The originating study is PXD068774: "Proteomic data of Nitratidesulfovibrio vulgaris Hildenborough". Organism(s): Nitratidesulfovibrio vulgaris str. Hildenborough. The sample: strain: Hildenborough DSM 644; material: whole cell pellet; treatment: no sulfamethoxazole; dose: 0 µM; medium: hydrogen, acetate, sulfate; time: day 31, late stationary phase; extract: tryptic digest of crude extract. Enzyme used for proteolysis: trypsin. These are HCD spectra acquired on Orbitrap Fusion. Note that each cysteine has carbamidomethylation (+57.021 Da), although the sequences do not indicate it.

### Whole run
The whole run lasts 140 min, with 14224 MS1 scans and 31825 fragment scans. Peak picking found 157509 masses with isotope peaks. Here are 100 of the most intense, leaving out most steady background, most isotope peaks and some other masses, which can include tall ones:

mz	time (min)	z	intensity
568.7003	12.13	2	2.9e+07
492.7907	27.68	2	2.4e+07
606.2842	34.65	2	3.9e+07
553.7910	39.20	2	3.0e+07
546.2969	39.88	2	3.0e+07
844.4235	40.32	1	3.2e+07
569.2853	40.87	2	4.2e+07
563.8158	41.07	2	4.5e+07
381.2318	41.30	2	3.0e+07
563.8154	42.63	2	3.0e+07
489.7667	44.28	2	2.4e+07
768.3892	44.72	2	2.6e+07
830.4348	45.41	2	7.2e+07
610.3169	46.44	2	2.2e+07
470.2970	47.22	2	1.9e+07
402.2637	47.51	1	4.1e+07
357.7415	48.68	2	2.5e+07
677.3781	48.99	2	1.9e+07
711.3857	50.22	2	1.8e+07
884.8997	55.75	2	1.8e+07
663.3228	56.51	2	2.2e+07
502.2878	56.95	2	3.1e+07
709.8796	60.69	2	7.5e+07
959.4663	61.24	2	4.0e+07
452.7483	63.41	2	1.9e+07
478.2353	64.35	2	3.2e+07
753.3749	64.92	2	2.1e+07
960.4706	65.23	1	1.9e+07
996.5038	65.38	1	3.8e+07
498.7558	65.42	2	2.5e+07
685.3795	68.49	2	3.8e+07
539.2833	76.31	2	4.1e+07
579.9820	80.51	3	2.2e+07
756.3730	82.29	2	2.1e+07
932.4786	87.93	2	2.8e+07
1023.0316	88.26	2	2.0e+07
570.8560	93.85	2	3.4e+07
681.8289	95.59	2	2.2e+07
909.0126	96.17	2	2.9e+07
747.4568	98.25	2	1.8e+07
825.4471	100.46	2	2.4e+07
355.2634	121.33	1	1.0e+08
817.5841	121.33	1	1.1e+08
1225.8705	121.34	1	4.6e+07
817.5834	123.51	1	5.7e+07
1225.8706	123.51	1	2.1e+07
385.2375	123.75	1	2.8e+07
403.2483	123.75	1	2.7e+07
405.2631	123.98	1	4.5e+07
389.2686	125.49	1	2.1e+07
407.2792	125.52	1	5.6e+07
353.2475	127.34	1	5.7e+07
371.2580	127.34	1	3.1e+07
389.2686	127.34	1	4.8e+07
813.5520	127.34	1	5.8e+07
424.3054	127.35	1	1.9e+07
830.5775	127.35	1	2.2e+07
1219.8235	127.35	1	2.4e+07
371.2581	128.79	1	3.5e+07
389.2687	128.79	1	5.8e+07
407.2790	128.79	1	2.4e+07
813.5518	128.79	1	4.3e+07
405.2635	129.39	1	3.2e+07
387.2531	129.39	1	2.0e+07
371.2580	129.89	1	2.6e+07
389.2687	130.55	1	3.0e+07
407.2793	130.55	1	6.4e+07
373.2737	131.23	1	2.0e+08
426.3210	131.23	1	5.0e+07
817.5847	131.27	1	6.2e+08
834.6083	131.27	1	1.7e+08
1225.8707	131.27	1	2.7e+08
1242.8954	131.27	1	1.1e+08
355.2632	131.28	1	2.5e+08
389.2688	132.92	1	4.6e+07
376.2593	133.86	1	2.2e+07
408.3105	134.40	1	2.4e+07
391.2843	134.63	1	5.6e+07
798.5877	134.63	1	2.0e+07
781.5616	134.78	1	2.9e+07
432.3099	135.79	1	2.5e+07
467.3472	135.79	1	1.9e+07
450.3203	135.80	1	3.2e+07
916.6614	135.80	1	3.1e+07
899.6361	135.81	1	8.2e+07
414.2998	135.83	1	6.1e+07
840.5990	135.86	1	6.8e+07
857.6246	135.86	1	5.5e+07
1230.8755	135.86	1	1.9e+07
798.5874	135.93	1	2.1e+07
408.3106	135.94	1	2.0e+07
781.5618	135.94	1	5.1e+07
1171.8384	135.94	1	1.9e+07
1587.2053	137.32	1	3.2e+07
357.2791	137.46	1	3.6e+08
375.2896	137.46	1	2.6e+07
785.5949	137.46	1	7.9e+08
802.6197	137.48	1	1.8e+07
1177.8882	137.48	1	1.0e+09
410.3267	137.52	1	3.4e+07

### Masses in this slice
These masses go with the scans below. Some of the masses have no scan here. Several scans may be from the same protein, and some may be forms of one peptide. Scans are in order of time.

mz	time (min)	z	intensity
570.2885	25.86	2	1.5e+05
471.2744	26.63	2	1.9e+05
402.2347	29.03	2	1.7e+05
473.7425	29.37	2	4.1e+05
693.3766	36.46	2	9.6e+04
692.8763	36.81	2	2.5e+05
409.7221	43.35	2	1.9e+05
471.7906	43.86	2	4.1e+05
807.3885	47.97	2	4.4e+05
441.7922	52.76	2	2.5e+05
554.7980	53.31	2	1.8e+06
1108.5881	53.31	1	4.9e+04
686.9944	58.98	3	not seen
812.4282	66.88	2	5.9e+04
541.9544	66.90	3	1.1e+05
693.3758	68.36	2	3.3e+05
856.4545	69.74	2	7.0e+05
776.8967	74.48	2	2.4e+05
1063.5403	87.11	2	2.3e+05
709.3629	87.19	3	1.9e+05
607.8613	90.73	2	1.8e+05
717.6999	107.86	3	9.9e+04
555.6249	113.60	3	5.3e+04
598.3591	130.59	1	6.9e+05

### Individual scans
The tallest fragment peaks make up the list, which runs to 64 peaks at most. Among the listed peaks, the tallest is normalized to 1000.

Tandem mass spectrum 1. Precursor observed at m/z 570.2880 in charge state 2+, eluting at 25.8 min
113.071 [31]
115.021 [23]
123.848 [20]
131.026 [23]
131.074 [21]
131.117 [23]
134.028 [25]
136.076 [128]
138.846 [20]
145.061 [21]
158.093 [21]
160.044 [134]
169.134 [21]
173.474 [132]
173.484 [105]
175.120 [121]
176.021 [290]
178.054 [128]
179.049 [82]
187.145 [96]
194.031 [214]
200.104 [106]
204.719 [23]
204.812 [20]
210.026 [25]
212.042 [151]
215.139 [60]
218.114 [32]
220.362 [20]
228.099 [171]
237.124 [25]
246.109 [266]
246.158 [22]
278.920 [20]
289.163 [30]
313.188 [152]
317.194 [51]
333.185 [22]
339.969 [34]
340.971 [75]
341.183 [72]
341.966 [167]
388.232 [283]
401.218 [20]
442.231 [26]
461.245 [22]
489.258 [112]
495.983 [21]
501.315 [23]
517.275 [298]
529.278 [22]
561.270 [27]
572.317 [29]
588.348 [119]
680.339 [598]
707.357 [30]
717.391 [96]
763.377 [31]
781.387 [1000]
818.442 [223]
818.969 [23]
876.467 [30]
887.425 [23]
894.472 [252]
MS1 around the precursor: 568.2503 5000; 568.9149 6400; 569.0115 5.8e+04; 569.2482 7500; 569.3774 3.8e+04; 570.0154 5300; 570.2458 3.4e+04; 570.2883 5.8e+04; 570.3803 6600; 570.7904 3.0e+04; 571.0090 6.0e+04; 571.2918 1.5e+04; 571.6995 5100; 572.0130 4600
Potential peptides:
#1 SGTLTYEAAAR (confidence 0.99)
Assignments: Imm-Y at 136.076, b2 at 145.061, y1-NH3 at 158.093, y1 at 175.120, int(TL-CO) at 187.145, int(TL) at 215.139, a3 at 218.114, b3-H2O at 228.099, b3 at 246.109, y2 at 246.158, y3 at 317.194, b4-H2O at 341.183, y4 at 388.232, b5-H2O at 442.231, y9-H2O^2+ at 489.258, y5 at 517.275, y6 at 680.339, y7-H2O at 763.377, y7 at 781.387, y8-H2O at 876.467, y8 at 894.472

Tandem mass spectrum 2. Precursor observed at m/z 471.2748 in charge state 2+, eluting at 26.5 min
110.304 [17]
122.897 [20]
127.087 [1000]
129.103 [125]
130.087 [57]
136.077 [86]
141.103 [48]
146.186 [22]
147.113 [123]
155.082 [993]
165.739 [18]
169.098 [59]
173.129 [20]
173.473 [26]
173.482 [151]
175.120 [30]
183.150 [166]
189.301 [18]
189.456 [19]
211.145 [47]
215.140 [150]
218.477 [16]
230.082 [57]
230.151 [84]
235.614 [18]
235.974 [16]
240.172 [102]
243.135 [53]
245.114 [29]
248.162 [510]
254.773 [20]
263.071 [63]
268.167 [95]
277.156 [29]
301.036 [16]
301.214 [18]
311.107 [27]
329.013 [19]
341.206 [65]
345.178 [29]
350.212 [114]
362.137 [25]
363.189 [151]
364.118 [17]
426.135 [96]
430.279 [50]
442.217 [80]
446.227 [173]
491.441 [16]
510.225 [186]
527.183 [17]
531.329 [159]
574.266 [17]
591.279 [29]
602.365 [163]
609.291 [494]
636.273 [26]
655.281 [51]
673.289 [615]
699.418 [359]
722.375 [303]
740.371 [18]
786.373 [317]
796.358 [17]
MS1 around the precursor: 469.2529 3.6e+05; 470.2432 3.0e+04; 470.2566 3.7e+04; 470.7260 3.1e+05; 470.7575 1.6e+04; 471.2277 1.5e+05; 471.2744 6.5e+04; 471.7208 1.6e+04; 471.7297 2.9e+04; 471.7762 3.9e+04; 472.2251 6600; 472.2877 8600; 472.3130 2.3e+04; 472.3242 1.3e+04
Potential peptides:
#1 IEPATAIAR (confidence 0.90)
Assignments: y1 at 175.120, a2 at 215.140, b2 at 243.135, y7-H2O^2+ at 341.206, y7^2+ at 350.212, y4 at 430.279, y5 at 531.329, y6 at 602.365, y7 at 699.418
Apparently also in the isolation window: GPIYM[Oxidation]DTK, 2+, precursor 470.73. Ions: y1 at 147.113, b2 at 155.082, y2 at 248.162, b3 at 268.167, y3 at 363.189, y4 at 510.225, y5 at 673.289, y6 at 786.373

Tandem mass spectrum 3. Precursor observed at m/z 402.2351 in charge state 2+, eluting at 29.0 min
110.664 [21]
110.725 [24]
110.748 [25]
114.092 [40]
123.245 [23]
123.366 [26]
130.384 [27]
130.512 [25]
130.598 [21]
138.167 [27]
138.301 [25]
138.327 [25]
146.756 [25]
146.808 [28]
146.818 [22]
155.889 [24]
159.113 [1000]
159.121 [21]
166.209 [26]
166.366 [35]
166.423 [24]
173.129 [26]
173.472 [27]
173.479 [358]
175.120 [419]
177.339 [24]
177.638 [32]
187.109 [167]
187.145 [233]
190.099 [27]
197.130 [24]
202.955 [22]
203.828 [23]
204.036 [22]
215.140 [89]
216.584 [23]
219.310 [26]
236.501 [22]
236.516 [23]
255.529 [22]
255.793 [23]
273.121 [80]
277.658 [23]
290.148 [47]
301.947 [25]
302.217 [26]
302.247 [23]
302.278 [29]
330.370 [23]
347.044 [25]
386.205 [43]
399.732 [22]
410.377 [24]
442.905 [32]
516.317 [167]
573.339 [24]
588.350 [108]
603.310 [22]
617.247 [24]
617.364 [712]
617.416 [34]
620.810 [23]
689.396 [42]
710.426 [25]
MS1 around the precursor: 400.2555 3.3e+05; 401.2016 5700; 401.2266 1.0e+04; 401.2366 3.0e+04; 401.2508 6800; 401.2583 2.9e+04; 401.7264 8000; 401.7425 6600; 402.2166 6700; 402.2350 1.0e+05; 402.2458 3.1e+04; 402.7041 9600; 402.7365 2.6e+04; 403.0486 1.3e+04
Potential peptides:
#1 SVTILDR (confidence 0.30)
Assignments: a2 at 159.113, y1 at 175.120, b2 at 187.109, int(TI-CO) at 187.145, int(TI-H2O) at 197.130, int(TI) at 215.140, y2-NH3 at 273.121, y2 at 290.148, y3-NH3 at 386.205, y4 at 516.317, y5 at 617.364

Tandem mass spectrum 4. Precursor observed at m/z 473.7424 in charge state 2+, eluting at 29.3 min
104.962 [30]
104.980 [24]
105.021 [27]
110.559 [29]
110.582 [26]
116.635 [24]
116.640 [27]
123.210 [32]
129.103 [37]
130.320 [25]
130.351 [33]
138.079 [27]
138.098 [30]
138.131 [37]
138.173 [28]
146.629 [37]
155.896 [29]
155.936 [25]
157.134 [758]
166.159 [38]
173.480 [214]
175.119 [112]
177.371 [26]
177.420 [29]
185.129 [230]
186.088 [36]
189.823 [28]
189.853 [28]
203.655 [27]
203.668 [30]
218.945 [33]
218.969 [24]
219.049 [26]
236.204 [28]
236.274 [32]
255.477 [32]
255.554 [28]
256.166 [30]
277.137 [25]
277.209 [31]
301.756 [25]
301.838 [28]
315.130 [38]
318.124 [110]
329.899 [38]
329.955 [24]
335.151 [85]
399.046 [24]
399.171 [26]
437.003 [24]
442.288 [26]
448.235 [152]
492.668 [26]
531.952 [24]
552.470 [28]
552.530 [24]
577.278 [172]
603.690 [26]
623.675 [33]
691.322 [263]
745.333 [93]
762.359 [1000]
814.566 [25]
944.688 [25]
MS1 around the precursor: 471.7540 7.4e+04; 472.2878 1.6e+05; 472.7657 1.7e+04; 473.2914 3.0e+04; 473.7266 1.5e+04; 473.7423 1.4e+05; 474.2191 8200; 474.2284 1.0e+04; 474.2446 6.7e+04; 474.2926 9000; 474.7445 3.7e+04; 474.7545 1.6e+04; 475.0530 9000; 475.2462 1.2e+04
Potential peptides:
#1 AIANELCR (confidence 0.99)
Assignments: a2 at 157.134, y1 at 175.119, b2 at 185.129, int(AN) at 186.088, b3 at 256.166, int(ANE) at 315.130, y2-NH3 at 318.124, y2 at 335.151, y3 at 448.235, y4 at 577.278, y5 at 691.322, y6-NH3 at 745.333, y6 at 762.359

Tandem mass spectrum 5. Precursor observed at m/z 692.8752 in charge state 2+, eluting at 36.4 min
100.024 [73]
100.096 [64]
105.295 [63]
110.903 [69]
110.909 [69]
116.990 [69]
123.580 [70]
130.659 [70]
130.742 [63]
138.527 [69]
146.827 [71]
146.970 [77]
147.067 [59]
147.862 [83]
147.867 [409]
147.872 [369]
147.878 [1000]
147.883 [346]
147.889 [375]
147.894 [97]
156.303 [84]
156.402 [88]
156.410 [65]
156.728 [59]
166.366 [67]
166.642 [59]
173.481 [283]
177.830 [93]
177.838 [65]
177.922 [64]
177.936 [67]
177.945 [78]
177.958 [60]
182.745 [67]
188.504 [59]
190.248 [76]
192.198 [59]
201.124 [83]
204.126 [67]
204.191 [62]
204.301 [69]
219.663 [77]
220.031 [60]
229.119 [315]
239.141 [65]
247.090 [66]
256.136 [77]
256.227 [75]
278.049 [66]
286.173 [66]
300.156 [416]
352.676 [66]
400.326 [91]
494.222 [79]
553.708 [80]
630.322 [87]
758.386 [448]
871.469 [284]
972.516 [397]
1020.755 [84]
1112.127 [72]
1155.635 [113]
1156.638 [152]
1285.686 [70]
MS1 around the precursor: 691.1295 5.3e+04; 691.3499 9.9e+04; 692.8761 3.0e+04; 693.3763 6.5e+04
Potential peptides:
#1 VEALTLQETPQR (confidence 0.99)
Assignments: a2 at 201.124, b2 at 229.119, b3 at 300.156, y5 at 630.322, y6 at 758.386, y7 at 871.469, y8 at 972.516, y10 at 1156.638, y11 at 1285.686

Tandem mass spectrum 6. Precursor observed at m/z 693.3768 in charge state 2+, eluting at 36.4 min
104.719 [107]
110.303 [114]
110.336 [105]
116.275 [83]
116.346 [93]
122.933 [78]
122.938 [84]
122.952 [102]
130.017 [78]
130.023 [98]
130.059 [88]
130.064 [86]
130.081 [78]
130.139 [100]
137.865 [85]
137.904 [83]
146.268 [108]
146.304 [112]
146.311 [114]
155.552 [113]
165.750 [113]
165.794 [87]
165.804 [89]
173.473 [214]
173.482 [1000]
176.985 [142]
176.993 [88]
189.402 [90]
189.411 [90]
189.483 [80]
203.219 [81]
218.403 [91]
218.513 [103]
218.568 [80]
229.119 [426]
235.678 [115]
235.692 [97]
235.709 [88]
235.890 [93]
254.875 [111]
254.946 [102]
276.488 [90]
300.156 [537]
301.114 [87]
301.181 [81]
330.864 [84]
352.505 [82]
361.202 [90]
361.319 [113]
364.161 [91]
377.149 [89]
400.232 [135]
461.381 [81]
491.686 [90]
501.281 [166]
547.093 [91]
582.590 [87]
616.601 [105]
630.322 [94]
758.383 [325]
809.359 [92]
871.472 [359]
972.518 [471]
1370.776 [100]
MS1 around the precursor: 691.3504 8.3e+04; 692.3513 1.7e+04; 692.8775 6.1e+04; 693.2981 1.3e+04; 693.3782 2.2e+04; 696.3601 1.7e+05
Potential peptides:
#1 VEALTLQETPQR selected as M+1 (confidence 0.99)
Assignments: b2 at 229.119, b3 at 300.156, y3 at 400.232, y4 at 501.281, y5 at 630.322, y6 at 758.383, y7 at 871.472, y8 at 972.518

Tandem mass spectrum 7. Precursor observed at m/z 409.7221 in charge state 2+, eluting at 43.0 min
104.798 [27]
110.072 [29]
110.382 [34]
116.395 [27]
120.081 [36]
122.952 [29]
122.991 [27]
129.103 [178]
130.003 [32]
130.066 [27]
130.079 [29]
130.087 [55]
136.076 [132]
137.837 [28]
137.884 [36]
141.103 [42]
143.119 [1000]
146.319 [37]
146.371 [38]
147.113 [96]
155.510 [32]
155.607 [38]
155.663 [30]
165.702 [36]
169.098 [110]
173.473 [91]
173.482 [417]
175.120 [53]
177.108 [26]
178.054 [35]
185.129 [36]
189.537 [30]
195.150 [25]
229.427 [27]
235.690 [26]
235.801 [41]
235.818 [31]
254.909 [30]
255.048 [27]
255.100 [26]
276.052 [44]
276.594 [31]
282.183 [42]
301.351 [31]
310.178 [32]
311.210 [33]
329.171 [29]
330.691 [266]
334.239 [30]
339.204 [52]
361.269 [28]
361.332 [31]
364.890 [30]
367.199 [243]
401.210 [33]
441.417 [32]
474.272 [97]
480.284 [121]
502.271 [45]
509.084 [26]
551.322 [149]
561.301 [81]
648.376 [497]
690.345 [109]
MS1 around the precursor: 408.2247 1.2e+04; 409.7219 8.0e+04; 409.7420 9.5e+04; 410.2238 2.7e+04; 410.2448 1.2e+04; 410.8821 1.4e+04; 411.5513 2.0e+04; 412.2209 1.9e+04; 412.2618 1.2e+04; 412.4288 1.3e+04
Potential peptides: not identified

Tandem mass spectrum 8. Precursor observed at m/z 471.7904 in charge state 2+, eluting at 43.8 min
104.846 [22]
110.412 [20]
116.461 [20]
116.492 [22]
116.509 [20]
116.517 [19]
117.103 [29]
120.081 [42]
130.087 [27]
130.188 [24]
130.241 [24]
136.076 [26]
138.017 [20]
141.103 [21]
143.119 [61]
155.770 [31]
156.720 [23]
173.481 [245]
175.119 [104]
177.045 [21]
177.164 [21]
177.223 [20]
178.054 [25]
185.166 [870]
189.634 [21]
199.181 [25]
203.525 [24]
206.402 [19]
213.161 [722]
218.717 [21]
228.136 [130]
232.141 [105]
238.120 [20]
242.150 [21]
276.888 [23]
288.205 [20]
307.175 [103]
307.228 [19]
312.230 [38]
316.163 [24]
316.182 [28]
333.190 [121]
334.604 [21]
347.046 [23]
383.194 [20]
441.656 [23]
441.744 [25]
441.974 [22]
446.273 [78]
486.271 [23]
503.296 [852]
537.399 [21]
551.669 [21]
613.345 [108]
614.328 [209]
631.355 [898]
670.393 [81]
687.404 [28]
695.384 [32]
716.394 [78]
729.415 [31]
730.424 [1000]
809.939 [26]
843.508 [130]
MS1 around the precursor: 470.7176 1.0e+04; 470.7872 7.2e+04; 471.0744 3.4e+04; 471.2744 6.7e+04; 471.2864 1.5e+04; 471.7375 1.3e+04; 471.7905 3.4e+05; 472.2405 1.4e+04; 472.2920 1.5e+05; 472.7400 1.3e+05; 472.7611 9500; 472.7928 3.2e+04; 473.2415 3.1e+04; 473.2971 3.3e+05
Potential peptides:
#1 VLVQGITGR (confidence 0.99)
Assignments: y1 at 175.119, a2 at 185.166, b2 at 213.161, int(VQ) at 228.136, y2 at 232.141, y6-H2O^2+ at 307.175, b3 at 312.230, y3-NH3 at 316.163, y6^2+ at 316.182, y3 at 333.190, y4 at 446.273, y5-NH3 at 486.271, y5 at 503.296, y6-H2O at 613.345, y6-NH3 at 614.328, y6 at 631.355, y7 at 730.424, y8 at 843.508

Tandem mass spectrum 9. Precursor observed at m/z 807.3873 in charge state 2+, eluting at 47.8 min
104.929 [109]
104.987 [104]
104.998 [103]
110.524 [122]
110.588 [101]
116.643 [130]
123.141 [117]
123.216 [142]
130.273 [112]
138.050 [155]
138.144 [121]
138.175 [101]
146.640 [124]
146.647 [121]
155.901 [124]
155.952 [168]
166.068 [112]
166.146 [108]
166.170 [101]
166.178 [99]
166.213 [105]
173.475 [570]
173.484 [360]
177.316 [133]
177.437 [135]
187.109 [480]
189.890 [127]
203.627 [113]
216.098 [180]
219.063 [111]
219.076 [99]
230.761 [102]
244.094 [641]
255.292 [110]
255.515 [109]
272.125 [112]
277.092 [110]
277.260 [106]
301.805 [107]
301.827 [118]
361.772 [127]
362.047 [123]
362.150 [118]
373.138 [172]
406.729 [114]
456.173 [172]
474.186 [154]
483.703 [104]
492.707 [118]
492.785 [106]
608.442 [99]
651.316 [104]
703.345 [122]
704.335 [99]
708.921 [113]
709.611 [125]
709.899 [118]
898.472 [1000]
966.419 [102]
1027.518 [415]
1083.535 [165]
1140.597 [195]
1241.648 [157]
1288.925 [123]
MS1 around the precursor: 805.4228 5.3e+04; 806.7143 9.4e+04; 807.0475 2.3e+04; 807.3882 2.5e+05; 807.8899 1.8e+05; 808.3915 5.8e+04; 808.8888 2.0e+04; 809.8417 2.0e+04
Potential peptides:
#1 NEETLEPVQYYTK (confidence 0.90)
Assignments: a2 at 216.098, b2 at 244.094, b3 at 373.138, b4-H2O at 456.173, b4 at 474.186, int(PVQYY) at 651.316, y7 at 898.472, y8 at 1027.518, y9 at 1140.597, y10 at 1241.648

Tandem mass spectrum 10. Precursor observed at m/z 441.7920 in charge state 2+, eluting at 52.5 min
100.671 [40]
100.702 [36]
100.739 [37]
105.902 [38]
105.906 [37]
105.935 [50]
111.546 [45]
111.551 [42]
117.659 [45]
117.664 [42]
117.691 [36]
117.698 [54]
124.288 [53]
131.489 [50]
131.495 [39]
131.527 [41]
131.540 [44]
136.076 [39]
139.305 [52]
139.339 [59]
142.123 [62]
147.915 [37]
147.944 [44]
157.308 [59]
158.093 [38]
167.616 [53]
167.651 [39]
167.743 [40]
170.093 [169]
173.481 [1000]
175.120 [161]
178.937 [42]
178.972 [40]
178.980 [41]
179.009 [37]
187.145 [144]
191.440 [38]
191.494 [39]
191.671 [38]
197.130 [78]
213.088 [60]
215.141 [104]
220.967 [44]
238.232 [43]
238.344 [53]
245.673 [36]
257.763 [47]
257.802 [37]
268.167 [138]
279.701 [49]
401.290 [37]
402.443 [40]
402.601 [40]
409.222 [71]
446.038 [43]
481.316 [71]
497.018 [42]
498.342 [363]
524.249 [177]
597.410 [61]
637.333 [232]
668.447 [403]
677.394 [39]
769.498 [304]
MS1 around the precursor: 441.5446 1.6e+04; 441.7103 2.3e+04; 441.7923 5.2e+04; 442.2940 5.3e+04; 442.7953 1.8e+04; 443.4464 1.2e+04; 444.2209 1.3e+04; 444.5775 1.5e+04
Potential peptides:
#1 ITAVPILR (confidence 0.99)
Assignments: y1-NH3 at 158.093, y1 at 175.120, a2 at 187.145, b2-H2O at 197.130, b2 at 215.141, b3-H2O at 268.167, y3 at 401.290, y4-NH3 at 481.316, y4 at 498.342, y5 at 597.410, y6 at 668.447, y7 at 769.498

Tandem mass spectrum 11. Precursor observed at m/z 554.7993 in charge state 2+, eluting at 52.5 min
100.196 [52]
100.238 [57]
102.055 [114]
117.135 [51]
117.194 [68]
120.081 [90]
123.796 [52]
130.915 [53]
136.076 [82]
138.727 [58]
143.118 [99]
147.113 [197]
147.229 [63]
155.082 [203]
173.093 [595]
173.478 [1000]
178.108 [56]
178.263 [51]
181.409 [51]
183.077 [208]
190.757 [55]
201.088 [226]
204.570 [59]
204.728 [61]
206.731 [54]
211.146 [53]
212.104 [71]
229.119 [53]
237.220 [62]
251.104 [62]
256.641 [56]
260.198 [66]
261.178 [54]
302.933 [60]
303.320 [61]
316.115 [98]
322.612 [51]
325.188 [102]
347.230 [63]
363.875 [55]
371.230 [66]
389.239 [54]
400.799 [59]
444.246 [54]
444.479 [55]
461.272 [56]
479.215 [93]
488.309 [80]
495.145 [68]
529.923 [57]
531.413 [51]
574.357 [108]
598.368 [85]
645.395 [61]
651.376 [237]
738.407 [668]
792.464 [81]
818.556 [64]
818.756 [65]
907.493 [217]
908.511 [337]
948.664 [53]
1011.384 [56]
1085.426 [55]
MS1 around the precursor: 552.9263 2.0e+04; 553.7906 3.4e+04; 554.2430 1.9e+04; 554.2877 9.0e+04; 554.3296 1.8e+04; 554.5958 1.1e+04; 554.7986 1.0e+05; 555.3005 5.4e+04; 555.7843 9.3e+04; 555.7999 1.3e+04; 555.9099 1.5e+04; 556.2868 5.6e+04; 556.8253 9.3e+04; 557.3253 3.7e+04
Potential peptides:
#1 EAGLSYVELK (confidence 0.99)
Assignments: a1 at 102.055, Imm-Y at 136.076, y1 at 147.113, a2 at 173.093, b2-H2O at 183.077, b2 at 201.088, y2 at 260.198, y3-H2O at 371.230, y3 at 389.239, int(SYVE) at 479.215, y4 at 488.309, y5 at 651.376, y6 at 738.407, y8 at 908.511
Apparently also in the isolation window: AEDFALNSLK, 2+, precursor 554.29. Ions: b3 at 316.115, y3 at 347.230, y4 at 461.272, y5 at 574.357, y6 at 645.395, y7 at 792.464, y8 at 907.493

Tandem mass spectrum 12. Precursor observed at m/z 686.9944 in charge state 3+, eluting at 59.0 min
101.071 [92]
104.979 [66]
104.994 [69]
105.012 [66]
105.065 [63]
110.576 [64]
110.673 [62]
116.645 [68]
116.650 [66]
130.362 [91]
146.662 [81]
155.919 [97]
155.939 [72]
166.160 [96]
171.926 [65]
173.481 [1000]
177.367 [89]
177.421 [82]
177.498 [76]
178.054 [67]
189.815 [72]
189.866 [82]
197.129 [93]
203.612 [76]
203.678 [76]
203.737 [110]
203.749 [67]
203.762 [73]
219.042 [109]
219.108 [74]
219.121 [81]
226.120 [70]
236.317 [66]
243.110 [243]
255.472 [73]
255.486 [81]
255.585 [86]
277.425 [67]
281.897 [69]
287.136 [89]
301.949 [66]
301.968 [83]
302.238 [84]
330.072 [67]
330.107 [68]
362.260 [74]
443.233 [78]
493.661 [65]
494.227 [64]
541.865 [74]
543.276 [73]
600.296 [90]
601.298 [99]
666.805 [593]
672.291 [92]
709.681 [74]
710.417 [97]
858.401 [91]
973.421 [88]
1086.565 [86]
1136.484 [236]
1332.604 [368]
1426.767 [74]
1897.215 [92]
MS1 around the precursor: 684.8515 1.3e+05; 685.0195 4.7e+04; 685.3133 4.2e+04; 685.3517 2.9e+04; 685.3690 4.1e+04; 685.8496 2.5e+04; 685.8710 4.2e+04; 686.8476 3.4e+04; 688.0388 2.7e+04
Potential peptides:
#1 GGQVTQGVPVYDSVHEACR (confidence 0.90)
Assignments: Imm-Q at 101.071, b3 at 243.110, int(TQG) at 287.136, y11^2+ at 666.805, y5 at 672.291, y7 at 858.401, y8 at 973.421, b11 at 1086.565, y9 at 1136.484, y11 at 1332.604

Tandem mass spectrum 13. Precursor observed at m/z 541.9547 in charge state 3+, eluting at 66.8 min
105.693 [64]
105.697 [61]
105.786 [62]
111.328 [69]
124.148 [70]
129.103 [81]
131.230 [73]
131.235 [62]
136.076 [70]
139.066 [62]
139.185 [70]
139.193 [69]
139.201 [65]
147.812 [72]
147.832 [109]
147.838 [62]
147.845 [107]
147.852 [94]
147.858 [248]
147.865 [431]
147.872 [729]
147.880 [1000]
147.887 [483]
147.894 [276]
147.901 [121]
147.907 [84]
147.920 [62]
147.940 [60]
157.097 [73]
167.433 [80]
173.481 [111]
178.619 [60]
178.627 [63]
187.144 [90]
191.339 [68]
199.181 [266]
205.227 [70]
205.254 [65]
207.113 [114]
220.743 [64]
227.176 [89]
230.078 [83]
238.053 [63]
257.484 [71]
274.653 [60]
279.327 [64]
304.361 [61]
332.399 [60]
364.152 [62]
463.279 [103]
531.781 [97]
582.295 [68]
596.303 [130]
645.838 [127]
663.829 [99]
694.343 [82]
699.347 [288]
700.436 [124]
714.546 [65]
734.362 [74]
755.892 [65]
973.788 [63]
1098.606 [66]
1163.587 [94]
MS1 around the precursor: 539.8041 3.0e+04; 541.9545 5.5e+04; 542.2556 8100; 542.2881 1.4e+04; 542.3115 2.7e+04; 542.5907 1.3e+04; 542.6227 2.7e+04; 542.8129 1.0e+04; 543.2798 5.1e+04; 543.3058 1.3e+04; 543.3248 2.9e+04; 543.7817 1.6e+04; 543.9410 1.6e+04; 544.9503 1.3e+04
Potential peptides:
#1 LLAYEATKDLETEK (confidence 0.90)
Assignments: y1-H2O at 129.103, Imm-Y at 136.076, a2 at 199.181, b2 at 227.176, y10^2+ at 582.295, y11^2+ at 663.829, y12^2+ at 699.347, y6 at 734.362, y13^2+ at 755.892, y10 at 1163.587

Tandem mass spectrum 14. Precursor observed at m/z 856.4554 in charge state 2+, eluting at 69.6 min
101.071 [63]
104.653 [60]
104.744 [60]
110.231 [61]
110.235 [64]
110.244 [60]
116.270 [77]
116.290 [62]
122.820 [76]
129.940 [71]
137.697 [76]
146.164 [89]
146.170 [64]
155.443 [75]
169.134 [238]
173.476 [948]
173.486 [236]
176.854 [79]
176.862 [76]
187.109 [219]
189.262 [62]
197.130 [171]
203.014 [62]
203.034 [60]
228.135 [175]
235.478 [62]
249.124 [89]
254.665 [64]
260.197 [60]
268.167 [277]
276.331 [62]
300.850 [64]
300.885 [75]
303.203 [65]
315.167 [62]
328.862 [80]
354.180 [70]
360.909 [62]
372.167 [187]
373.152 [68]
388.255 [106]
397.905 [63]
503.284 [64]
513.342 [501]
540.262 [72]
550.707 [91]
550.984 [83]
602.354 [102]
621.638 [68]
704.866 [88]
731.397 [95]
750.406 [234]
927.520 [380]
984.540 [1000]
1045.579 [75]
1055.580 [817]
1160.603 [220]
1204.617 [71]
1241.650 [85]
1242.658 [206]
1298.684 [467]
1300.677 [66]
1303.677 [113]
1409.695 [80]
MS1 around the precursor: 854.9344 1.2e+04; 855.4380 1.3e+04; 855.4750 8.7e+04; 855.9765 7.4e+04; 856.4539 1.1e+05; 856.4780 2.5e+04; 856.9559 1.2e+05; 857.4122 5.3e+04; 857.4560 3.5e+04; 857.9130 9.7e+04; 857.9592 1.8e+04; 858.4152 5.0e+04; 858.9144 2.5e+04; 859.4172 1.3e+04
Potential peptides:
#1 VSVQGWAGPVEVDQIK (confidence 0.99)
Assignments: Imm-Q at 101.071, b2 at 187.109, y2 at 260.197, b3-H2O at 268.167, int(SVQ) at 315.167, int(QGW) at 372.167, y3 at 388.255, y4 at 503.284, y5 at 602.354, y13-H2O^2+ at 704.866, y6 at 731.397, y8 at 927.520, y9 at 984.540, y10 at 1055.580, y11 at 1241.650, y12 at 1298.684

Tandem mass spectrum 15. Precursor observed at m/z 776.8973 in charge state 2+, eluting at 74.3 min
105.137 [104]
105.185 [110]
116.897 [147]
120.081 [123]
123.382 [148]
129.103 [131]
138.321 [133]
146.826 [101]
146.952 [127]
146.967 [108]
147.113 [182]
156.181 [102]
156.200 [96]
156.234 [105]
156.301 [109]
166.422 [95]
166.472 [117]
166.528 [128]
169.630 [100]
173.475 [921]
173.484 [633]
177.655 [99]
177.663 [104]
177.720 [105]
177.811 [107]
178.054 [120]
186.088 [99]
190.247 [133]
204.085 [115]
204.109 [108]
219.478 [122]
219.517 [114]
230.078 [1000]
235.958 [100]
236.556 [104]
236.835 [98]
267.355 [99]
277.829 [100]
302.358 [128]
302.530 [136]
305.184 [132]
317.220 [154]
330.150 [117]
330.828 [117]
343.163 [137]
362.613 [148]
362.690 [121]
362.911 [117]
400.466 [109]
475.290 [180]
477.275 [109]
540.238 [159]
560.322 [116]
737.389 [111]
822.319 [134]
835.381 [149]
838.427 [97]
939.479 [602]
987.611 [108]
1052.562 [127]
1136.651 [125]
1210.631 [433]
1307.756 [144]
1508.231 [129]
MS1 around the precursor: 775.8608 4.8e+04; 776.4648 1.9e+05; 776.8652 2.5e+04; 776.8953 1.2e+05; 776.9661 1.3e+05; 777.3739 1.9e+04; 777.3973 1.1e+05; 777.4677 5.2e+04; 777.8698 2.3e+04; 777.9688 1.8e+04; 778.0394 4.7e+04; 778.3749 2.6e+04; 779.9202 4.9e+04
Potential peptides:
#1 DNISAITTFDGITGK (confidence 0.99)
Assignments: Imm-F at 120.081, y1-H2O at 129.103, y1 at 147.113, b2 at 230.078, y3 at 305.184, b3 at 343.163, y5 at 475.290, y7 at 737.389, y8 at 838.427, y9 at 939.479, y10 at 1052.562, y12 at 1210.631

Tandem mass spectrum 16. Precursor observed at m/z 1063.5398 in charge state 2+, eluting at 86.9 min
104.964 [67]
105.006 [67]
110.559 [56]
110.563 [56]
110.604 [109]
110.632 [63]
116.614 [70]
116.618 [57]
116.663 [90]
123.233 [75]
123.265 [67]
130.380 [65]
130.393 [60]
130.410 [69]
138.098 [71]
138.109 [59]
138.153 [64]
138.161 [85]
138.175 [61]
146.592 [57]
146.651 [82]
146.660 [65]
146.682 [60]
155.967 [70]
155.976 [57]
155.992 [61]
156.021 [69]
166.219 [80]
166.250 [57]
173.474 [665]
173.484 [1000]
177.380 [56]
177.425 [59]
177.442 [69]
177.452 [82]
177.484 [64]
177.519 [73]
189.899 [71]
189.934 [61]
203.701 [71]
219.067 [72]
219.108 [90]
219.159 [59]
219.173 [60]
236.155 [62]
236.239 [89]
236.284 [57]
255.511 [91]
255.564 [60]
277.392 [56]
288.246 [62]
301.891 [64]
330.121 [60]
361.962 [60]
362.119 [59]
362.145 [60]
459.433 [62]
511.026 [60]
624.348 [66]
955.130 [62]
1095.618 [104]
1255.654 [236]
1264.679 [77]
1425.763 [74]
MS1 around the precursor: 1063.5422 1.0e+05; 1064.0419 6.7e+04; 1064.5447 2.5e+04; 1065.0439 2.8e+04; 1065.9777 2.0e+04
Potential peptides:
#1 ALCDAGIAVCPDLGSLPAAVR (confidence 0.60)
Assignments: y11 at 1095.618, y12 at 1255.654, y14 at 1425.763

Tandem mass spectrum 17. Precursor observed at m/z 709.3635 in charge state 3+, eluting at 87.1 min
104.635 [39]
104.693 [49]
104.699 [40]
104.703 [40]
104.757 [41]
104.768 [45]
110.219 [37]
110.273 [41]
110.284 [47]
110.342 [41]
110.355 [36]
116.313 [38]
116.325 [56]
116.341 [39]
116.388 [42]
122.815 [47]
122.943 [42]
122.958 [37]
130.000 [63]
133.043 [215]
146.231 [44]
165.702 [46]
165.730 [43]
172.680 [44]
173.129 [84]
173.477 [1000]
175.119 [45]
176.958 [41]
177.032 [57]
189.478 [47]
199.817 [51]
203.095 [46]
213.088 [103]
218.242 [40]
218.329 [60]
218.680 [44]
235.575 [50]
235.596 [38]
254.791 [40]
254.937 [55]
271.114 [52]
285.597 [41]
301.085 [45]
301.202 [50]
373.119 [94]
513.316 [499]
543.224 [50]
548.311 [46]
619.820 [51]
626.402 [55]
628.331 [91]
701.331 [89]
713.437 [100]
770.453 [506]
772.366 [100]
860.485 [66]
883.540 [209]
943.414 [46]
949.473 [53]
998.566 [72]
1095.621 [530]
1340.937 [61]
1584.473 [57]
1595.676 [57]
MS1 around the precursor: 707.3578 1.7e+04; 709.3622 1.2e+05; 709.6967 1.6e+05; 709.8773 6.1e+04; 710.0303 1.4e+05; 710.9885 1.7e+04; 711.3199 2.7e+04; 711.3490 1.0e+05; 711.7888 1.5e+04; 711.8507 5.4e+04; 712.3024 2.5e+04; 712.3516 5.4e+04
Potential peptides:
#1 ALCDAGIAVCPDLGSLPAAVR (confidence 0.99)
Assignments: Imm-C(cam) at 133.043, y1 at 175.119, int(CPD) at 373.119, y5 at 513.316, y11^2+ at 548.311, y12-NH3^2+ at 619.820, y6 at 626.402, y12^2+ at 628.331, b7 at 701.331, y7 at 713.437, y8 at 770.453, b8 at 772.366, y9 at 883.540, y10 at 998.566, y11 at 1095.621

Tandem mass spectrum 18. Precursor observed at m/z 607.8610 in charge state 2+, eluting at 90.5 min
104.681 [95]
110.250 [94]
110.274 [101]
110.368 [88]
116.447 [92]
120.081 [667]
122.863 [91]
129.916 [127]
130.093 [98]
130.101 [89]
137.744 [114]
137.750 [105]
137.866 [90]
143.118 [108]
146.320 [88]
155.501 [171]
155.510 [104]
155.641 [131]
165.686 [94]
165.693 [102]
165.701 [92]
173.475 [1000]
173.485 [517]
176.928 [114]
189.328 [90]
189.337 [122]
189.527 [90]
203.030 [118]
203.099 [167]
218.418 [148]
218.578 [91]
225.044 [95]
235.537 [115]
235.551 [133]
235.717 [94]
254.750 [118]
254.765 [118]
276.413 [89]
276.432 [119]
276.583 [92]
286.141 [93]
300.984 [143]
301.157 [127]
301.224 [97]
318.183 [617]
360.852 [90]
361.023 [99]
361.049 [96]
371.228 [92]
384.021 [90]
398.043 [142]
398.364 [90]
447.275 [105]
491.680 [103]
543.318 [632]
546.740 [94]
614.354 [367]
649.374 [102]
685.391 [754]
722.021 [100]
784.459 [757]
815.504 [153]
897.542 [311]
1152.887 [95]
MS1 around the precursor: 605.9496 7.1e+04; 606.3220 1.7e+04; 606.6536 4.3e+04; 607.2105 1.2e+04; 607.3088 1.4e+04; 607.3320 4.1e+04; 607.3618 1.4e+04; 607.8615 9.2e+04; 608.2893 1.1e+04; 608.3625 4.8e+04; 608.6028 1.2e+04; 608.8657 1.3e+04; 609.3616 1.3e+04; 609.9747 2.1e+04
Potential peptides:
#1 GLFLVAAPEGLK (confidence 0.90)
Assignments: Imm-F at 120.081, a2 at 143.118, b3 at 318.183, y5 at 543.318, y6 at 614.354, y7 at 685.391, y8 at 784.459, y9 at 897.542

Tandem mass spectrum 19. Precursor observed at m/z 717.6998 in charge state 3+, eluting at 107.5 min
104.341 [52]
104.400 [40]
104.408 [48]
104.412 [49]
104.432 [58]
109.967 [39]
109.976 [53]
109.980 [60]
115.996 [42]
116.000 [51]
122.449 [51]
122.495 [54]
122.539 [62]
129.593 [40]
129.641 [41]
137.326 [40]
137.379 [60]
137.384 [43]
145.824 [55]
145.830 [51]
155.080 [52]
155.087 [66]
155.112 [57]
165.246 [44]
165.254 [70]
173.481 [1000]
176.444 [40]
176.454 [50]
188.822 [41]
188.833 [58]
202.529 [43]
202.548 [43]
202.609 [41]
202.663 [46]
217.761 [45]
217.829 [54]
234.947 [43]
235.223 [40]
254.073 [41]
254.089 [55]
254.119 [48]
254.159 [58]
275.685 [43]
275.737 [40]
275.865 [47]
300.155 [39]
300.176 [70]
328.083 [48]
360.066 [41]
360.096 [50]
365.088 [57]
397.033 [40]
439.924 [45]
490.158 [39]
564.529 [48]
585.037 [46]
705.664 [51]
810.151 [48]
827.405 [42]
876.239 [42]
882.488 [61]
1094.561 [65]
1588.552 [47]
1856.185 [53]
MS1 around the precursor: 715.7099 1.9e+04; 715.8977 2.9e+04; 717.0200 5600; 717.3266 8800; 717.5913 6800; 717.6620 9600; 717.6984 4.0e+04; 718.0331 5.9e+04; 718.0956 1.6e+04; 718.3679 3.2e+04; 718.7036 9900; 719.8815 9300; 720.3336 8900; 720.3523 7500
Potential peptides:
#1 VLADVISMGGNPDGEATLHVR (confidence 0.60)
Assignments: y4-NH3^2+ at 254.159, y16^2+ at 827.405, y8 at 882.488, y10 at 1094.561

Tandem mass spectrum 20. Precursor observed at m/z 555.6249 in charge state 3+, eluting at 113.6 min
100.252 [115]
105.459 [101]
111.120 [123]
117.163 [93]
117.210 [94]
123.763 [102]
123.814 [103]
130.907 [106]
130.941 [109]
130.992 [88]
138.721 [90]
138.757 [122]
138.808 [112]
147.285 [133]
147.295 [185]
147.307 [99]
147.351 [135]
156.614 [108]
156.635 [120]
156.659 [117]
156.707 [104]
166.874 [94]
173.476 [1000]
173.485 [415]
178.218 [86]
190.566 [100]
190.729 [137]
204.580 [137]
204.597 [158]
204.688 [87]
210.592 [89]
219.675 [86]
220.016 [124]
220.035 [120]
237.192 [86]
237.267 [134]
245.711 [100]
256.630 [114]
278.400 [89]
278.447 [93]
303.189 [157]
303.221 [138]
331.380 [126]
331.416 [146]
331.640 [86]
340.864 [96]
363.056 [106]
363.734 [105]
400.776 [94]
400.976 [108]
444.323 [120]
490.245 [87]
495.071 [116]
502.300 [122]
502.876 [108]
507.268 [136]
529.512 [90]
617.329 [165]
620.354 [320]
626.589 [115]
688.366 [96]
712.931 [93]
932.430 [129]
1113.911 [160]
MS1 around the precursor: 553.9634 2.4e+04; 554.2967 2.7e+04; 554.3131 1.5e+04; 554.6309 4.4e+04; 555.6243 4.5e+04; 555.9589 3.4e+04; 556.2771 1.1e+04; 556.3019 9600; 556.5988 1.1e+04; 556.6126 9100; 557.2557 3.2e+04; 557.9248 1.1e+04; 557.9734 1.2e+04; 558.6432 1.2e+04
Potential peptides:
#1 LGHAGAILDEADGGIAGK (confidence 0.90)
Assignments: y6 at 502.300, b6 at 507.268, y7 at 617.329, b7 at 620.354, y8 at 688.366, y10 at 932.430

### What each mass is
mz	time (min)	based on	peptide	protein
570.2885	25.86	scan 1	SGTLTYEAAAR	sucCD
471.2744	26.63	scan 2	IEPATAIAR	sucCD
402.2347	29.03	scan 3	SVTILDR (only a guess)	Transcriptional regulator, putative (Q728Q6), if the peptide is right
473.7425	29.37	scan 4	AIANELCR	upp
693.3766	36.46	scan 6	VEALTLQETPQR selected as M+1	Transcriptional regulator, putative (Q728Q6)
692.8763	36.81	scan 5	VEALTLQETPQR	Transcriptional regulator, putative (Q728Q6)
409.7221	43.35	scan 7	not assigned	-
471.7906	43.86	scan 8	VLVQGITGR	sucCD
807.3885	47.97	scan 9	NEETLEPVQYYTK	upp
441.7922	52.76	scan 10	ITAVPILR	upp
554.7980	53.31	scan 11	EAGLSYVELK	sucCD
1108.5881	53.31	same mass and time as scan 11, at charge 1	EAGLSYVELK	sucCD
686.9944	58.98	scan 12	GGQVTQGVPVYDSVHEACR	sucCD
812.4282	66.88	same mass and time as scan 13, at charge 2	LLAYEATKDLETEK	upp
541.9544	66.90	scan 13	LLAYEATKDLETEK	upp
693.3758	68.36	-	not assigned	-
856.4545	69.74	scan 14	VSVQGWAGPVEVDQIK	upp
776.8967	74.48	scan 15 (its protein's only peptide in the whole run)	DNISAITTFDGITGK	High-affinity branched-chain amino acid ABC transporter, perisplasmic amino acid binding protein (Q727W0) (rests on one peptide)
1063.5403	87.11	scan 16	ALCDAGIAVCPDLGSLPAAVR (uncertain)	sucCD, if the peptide is right
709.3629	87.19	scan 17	ALCDAGIAVCPDLGSLPAAVR	sucCD
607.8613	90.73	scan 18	GLFLVAAPEGLK	upp
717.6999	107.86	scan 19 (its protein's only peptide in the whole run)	VLADVISMGGNPDGEATLHVR (uncertain)	Lipoprotein, putative (Q726I0), if the peptide is right (rests on one peptide)
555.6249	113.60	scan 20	LGHAGAILDEADGGIAGK	sucCD
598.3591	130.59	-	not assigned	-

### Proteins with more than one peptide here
- Scans 1, 2, 8, 11, 12, 17 and 20: 7 peptides of Succinate--CoA ligase [ADP-forming] subunit alpha (sucCD, Q72A60). These scans cover residues 107-115, 251-260, 430-438, 463-481, 573-583, 665-682 and 685-705 of its 709 residues. Scan 16 may belong here too.
- Scans 4, 9, 10, 13, 14 and 18: 6 peptides of Uracil phosphoribosyltransferase (upp, Q72DA4). These scans cover residues 30-67, 71-78, 104-116 and 156-167 of its 208 residues.